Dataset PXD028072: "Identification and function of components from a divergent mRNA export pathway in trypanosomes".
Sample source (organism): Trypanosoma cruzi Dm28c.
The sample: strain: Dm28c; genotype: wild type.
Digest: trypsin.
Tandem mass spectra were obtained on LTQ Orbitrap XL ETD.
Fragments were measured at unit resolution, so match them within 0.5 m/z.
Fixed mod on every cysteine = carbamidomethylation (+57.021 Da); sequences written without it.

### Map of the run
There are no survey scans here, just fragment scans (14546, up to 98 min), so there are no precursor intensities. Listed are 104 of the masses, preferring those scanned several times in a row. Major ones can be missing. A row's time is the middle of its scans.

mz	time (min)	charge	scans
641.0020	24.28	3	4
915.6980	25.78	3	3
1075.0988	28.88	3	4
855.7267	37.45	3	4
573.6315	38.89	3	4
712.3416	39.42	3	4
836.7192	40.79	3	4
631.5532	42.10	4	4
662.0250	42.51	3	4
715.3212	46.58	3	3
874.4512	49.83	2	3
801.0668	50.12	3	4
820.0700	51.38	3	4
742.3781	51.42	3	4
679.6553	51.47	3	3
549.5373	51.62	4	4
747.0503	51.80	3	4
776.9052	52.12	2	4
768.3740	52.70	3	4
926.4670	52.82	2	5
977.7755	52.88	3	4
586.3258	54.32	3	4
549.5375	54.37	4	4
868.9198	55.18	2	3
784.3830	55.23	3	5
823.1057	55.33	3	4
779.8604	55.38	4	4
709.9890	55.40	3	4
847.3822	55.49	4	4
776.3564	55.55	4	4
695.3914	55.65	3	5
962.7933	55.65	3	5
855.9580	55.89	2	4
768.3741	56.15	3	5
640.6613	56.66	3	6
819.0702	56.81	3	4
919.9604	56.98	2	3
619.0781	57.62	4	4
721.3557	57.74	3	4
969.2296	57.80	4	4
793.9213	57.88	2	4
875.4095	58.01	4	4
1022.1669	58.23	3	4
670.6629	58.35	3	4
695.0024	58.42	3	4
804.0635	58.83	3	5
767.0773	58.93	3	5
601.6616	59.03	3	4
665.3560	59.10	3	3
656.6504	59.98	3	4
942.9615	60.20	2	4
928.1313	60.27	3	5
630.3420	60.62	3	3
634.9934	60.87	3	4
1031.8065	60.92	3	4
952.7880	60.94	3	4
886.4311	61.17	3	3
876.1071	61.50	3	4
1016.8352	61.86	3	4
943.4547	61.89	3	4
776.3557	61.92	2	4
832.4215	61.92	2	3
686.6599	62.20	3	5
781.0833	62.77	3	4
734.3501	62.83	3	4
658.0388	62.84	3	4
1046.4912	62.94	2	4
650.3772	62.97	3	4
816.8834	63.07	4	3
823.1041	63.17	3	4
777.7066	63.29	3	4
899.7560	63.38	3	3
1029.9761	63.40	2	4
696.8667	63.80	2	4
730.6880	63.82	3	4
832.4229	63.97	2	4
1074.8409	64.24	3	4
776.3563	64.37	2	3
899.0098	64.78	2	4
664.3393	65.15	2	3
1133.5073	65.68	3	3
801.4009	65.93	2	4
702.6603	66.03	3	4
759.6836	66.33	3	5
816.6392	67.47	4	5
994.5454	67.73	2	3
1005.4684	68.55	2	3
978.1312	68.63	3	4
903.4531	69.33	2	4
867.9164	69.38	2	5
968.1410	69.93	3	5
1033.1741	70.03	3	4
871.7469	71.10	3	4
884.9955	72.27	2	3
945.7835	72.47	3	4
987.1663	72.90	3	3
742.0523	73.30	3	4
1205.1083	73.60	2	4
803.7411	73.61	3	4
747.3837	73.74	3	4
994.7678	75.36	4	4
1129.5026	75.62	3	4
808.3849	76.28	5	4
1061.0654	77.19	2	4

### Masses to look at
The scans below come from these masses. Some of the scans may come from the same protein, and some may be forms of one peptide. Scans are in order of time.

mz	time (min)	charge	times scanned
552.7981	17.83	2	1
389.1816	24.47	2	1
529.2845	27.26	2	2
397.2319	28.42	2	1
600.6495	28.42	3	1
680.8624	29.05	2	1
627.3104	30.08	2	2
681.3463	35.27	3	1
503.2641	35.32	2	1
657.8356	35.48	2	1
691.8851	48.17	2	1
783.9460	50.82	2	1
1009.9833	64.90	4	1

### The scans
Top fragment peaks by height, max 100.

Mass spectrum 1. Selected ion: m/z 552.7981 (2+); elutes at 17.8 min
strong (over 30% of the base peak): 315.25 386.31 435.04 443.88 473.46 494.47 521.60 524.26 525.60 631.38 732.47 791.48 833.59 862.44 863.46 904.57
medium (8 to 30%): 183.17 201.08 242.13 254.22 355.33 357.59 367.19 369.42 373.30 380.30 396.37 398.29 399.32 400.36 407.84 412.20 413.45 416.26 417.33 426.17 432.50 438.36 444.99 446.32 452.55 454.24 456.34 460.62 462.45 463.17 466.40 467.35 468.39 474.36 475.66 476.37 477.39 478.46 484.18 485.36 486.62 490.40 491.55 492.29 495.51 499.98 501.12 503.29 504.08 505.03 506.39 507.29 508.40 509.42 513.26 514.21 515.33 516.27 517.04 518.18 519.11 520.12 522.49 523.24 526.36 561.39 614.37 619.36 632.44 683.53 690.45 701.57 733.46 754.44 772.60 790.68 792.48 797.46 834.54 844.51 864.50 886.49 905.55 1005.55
Ions assigned: y_3 = 315.25, y_4 = 386.31, y_5 = 473.46, y_7 = 631.38, y_8 = 732.47, y_9 = 833.59, y_10 = 904.57, y_11 = 1005.55, b_4 = 373.30, b_5 = 474.36, b_6 = 561.39, y_10-H2O = 886.49, b_2-H2O = 183.17, b_3-H2O = 254.22, b_4-H2O = 355.33, a_5 = 446.32, b_5-H2O or y_5-NH3 = 456.34, b_7-H2O or y_7-NH3 = 614.37, y_8 isotope = 733.46, y_9 isotope = 834.54, y_10 isotope = 905.55
Proposed peptide: VTATTSASAPAK (high)

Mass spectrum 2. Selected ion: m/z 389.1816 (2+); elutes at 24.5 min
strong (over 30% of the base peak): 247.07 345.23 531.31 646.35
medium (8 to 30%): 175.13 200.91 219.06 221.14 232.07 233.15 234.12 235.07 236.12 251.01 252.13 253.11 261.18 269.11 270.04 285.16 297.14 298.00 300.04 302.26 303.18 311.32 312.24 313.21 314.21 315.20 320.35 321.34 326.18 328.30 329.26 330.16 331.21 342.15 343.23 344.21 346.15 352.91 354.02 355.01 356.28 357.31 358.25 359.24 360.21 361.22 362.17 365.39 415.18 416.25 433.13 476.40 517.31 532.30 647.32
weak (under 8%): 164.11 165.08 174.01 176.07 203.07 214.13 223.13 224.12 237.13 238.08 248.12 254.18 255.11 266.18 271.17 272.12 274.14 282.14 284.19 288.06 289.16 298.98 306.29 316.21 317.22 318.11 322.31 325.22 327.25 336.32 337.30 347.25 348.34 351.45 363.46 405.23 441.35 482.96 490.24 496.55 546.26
Ions assigned: y_1 = 175.13, y_2 = 232.07, y_3 = 345.23, y_4 = 416.25, y_5 = 531.31, y_6 = 646.35, b_2 = 247.07, b_3 = 362.17, b_4 = 433.13, b_5 = 546.26, y_2-H2O = 214.13, b_4-H2O = 415.18, a_2 = 219.06, y_5 isotope = 532.30, y_6 isotope = 647.32
Proposed peptide: MDDALGR (high)

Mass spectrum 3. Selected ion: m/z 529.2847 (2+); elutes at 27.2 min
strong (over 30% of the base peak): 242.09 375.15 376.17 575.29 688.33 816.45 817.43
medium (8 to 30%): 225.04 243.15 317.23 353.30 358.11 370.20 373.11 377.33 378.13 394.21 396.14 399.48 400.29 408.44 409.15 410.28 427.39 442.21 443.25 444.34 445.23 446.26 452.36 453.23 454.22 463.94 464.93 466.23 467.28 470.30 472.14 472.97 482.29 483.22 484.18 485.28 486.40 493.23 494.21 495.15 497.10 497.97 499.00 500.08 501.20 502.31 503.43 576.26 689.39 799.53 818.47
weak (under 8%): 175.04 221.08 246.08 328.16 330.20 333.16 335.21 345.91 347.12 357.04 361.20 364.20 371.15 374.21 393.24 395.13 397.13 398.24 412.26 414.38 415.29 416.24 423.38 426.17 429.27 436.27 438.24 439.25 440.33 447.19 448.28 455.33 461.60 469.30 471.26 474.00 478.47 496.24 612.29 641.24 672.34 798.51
Ions assigned: y_1 = 175.04, y_2 = 246.08, y_3 = 317.23, y_4 = 446.26, y_5 = 575.29, y_6 = 688.33, y_7 = 816.45, y_8++ = 472.97, b_2 = 242.09, b_3 = 370.20, b_4 = 483.22, b_5 = 612.29, y_4-NH3 = 429.27, b_2-NH3 = 225.04, b_4-NH3 = 466.23, y_4 isotope = 447.19, y_5 isotope = 576.26, y_6 isotope = 689.39, y_7 isotope = 817.43
Proposed peptide: LQQLEEAAR (high)

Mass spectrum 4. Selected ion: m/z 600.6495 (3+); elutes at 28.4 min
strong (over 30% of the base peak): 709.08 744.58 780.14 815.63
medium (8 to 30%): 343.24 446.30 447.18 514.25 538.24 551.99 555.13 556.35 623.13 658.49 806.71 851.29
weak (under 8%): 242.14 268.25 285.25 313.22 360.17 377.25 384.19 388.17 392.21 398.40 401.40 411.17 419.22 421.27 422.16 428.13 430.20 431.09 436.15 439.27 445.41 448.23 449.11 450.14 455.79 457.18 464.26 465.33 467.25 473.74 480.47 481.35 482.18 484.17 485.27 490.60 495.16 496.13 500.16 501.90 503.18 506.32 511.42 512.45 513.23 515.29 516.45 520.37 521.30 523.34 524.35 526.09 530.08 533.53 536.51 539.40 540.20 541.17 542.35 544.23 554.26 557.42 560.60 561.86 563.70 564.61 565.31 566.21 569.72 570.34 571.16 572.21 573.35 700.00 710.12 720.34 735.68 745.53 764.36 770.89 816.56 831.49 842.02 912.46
Ions assigned: y_3 = 343.24, y_11++ = 551.99, y_13++ = 623.13, y_14++ = 658.49, y_15++ = 709.08, y_16++ = 744.58, y_17++ = 780.14, y_18++ = 815.63, y_19++ = 851.29, b_3 = 242.14, b_4 = 313.22, b_5 = 384.19, b_6 = 485.27, b_7-H2O or y_18-H2O+++ = 538.24
Proposed peptide: VAAAATAAAAATGSTRDPAR (high)

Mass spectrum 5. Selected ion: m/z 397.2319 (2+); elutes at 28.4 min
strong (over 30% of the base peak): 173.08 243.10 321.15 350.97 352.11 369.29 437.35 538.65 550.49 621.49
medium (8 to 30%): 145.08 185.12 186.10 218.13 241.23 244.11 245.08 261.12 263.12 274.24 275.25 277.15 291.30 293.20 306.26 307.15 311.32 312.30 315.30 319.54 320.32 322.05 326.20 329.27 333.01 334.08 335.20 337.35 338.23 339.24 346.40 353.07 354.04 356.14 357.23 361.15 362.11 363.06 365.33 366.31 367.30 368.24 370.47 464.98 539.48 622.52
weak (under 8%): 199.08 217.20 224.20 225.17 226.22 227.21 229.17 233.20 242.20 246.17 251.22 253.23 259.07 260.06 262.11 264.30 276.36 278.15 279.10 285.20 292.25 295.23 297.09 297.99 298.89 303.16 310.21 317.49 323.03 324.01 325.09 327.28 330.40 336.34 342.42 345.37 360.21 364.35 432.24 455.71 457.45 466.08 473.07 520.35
Ions assigned: y_2 = 274.24, y_3 = 437.35, y_4 = 550.49, y_5 = 621.49, b_2 = 173.08, b_4 = 357.23, b_5 = 520.35, a_2 = 145.08, y_5 isotope = 622.52
Proposed peptide: TAALYVR (fairly high)

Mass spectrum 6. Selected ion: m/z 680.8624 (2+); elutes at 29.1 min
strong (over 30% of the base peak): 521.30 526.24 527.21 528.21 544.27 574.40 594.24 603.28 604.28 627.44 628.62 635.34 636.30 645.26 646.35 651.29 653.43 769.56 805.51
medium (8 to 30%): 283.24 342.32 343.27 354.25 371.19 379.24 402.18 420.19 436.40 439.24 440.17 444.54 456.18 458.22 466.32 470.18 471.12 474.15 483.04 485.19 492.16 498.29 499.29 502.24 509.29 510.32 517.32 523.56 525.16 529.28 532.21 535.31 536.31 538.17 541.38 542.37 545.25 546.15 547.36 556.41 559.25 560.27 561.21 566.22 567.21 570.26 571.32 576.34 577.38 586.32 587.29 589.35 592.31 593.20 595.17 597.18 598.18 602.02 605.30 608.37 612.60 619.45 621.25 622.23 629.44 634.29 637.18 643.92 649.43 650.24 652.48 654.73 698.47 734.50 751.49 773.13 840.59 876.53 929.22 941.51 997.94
Ions assigned: y_4 = 420.19, y_5 = 521.30, y_6 = 592.31, y_8 = 734.50, y_9 = 805.51, y_10 = 876.53, b_6 = 485.19, b_7 = 556.41, b_8 = 627.44, b_9 = 698.47, b_10 = 769.56, b_11 = 840.59, b_12 = 941.51, b_10-H2O = 751.49
Proposed peptide: VAAAATAAAAATGSTR (high)

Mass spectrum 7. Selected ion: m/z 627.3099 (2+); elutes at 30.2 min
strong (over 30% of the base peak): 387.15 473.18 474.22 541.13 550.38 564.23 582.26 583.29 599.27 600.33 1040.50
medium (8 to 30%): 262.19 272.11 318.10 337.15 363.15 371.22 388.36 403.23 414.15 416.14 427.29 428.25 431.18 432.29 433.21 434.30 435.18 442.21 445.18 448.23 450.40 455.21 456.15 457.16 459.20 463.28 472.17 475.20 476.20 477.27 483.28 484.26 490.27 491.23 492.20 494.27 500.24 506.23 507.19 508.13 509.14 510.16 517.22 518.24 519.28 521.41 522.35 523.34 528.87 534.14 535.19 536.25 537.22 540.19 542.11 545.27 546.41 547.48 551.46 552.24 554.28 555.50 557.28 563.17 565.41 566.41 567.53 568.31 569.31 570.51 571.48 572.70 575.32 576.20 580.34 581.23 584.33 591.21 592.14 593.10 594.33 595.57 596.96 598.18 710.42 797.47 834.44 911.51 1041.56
Ions assigned: y_2 = 262.19, y_3 = 363.15, y_4 = 434.30, y_6 = 710.42, y_7 = 797.47, y_8 = 911.51, y_9 = 1040.50, y_9 isotope = 1041.56
Proposed peptide: NVENSYIATSR (fairly high)

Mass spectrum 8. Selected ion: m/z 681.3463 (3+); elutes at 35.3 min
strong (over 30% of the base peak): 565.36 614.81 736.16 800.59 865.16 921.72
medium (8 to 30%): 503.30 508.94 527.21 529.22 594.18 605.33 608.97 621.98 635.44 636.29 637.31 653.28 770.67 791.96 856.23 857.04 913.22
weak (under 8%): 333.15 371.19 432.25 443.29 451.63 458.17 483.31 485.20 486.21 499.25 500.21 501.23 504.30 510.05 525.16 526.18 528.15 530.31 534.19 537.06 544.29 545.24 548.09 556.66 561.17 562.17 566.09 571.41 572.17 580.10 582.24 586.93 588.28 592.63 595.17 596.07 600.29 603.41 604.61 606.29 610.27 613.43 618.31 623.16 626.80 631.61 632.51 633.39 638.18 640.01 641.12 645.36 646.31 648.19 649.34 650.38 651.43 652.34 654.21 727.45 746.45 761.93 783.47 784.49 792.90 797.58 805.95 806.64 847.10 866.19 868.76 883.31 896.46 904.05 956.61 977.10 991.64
Ions assigned: y_3 = 333.15, y_4 = 432.25, y_5 = 503.30, y_7 = 746.45, y_9++ = 508.94, y_10++ = 565.36, y_11++ = 621.98, y_13++ = 736.16, y_14++ = 800.59, y_15++ = 865.16, y_16++ = 921.72, y_16+++ = 614.81, b_4 = 443.29, b_13++ = 770.67, y_5 isotope = 504.30
Proposed peptide: AEIEENNIINRNEAVASR (high)

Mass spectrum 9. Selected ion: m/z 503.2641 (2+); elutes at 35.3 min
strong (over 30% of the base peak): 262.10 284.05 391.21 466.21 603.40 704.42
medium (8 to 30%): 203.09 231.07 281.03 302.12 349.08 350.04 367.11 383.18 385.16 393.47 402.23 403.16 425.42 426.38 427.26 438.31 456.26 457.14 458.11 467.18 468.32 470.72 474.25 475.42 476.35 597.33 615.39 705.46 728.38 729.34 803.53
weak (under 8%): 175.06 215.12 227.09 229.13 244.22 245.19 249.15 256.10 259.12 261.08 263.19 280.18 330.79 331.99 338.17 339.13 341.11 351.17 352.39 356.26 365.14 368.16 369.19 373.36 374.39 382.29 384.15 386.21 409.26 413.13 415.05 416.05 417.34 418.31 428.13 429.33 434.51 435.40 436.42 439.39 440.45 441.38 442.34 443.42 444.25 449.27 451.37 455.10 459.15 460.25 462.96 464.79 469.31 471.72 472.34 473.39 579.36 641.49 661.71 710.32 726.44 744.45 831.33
Ions assigned: y_2 = 262.10, y_3 = 391.21, y_5 = 603.40, y_6 = 704.42, y_7 = 803.53, y_7++ = 402.23, b_2 = 203.09, b_3 = 302.12, b_4 = 403.16, b_6 = 615.39, b_7 = 744.45, b_8 = 831.33, y_2-NH3 = 245.19, b_3-H2O = 284.05, b_4-H2O = 385.16, b_6-H2O = 597.33, b_7-H2O = 726.44, a_5 = 474.25, b_4-H2O isotope = 386.21, y_6 isotope = 705.46
Proposed peptide: DSVTVLESR (high)

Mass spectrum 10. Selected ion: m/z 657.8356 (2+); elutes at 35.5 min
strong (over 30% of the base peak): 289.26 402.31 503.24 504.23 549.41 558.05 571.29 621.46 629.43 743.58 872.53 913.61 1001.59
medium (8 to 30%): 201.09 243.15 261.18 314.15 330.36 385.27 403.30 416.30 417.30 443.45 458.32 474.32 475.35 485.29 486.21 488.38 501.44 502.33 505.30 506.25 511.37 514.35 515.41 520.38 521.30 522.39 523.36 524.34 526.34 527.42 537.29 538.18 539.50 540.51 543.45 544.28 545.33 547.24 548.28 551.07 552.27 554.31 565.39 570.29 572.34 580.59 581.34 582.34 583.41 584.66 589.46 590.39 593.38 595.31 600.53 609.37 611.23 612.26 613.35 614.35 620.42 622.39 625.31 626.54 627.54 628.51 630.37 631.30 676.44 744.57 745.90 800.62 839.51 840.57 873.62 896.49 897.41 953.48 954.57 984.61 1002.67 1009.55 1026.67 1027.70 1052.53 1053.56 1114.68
Ions assigned: y_2 = 289.26, y_3 = 402.31, y_4 = 515.41, y_5 = 629.43, y_6 = 743.58, y_7 = 872.53, y_8 = 1001.59, y_8++ = 501.44, y_9 = 1114.68, y_9++ = 558.05, b_2 = 201.09, b_3 = 314.15, b_8 = 913.61, b_9 = 1026.67, y_3-NH3 = 385.27, b_5-H2O = 554.31, b_8-NH3 = 896.49, b_9-NH3 = 1009.55, y_3 isotope = 403.30, y_5 isotope = 630.37, y_6 isotope = 744.57, y_7 isotope = 873.62, b_8-NH3 isotope = 897.41, y_8 isotope = 1002.67, b_9 isotope = 1027.70
Proposed peptide: AEIEENNIINR (high)

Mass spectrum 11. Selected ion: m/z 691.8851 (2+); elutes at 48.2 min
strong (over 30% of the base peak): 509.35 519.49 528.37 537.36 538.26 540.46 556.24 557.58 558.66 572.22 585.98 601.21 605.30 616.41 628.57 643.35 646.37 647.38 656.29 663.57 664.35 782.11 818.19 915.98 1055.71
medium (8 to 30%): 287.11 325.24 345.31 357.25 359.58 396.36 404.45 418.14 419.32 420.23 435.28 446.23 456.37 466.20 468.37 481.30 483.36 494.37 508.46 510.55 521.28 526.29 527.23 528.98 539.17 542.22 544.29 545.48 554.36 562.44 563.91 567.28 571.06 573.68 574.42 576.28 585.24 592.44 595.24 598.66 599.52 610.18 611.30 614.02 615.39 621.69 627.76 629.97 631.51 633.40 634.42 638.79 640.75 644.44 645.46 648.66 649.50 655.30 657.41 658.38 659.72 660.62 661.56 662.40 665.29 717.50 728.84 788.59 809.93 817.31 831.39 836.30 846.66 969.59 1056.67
Ions assigned: y_4 = 545.48, y_5 = 616.41, y_6 = 717.50, y_7 = 788.59, y_10 = 1055.71, y_10++ = 528.37, y_11++ = 585.98, b_6 = 595.24, y_10 isotope = 1056.67
Proposed peptide: VLDPGLATAELQR (very low)

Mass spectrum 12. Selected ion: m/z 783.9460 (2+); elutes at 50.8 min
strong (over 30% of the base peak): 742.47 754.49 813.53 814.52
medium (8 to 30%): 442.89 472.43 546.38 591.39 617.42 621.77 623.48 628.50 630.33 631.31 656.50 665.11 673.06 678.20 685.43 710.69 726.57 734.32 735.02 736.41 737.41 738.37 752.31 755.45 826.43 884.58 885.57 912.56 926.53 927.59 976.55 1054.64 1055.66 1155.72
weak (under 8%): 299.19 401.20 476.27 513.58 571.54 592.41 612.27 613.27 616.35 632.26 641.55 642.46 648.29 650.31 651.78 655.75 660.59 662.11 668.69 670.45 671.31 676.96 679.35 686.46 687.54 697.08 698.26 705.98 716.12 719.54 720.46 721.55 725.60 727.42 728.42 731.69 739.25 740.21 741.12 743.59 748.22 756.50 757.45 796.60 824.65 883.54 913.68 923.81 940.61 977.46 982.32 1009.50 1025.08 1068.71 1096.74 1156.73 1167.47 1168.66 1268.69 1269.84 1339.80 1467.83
Ions assigned: y_5 = 546.38, y_6 = 617.42, y_8 = 813.53, y_9 = 926.53, y_10 = 1054.64, y_11 = 1155.72, y_12 = 1268.69, y_13 = 1339.80, y_13++ = 670.45, b_3 = 299.19, b_6 = 641.55, b_7 = 754.49, b_6-H2O = 623.48, b_7-H2O = 736.41, b_7-NH3 = 737.41, b_7-NH3 isotope = 738.37, y_8 isotope = 814.52, y_9 isotope = 927.59, y_10 isotope = 1055.66, y_11 isotope = 1156.73
Proposed peptide: NIALTQLPVAAAQEK (high)

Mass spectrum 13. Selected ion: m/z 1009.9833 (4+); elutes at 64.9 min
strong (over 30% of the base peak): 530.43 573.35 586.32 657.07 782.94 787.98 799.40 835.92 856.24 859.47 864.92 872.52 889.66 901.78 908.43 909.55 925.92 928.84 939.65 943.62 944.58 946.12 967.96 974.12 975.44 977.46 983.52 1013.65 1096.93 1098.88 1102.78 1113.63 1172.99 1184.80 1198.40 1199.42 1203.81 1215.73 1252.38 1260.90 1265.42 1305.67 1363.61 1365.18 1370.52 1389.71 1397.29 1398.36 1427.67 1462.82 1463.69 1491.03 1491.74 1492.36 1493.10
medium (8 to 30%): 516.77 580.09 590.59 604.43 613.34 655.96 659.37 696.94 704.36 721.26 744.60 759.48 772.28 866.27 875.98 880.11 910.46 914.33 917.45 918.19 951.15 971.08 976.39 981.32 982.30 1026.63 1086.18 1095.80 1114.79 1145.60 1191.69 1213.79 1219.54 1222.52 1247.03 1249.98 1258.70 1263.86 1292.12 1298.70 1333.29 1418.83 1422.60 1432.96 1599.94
Ions assigned: nothing assigned
Proposed peptide: no reliable match

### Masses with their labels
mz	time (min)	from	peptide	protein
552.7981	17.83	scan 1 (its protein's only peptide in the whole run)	VTATTSASAPAK	25 kDa elongation factor 1-beta (P34827) (rests on one peptide)
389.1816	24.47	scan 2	MDDALGR	NTF2 domain-containing protein (A0A2V2VFX3)
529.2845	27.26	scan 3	LQQLEEAAR	NTF2 domain-containing protein (A0A2V2VFX3)
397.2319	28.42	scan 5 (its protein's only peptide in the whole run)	TAALYVR	Uncharacterized protein (V5BT90) (rests on one peptide)
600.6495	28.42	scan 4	VAAAATAAAAATGSTRDPAR	NTF2 domain-containing protein (A0A2V2VFX3)
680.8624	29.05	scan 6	VAAAATAAAAATGSTR	NTF2 domain-containing protein (A0A2V2VFX3)
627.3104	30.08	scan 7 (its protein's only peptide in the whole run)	NVENSYIATSR	Uncharacterized protein (V5AS48) (rests on one peptide)
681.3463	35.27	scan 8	AEIEENNIINRNEAVASR	NTF2 domain-containing protein (A0A2V2VFX3)
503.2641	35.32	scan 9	DSVTVLESR	NTF2 domain-containing protein (A0A2V2VFX3)
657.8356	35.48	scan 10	AEIEENNIINR	NTF2 domain-containing protein (A0A2V2VFX3)
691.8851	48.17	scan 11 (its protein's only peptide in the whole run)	VLDPGLATAELQR (only a guess)	Uncharacterized protein (V5BB32), if the peptide is right (rests on one peptide)
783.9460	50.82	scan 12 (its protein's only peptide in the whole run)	NIALTQLPVAAAQEK	Calmodulin (V5BMR3) (rests on one peptide)
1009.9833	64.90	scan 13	unknown	-

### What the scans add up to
- Scans 2, 3, 4, 6, 8, 9 and 10: 7 peptides of NTF2 domain-containing protein (C3747_271g40, A0A2V2VFX3). These scans cover residues 67-73, 186-194, 362-379, 400-419 and 488-496 of its 504 residues.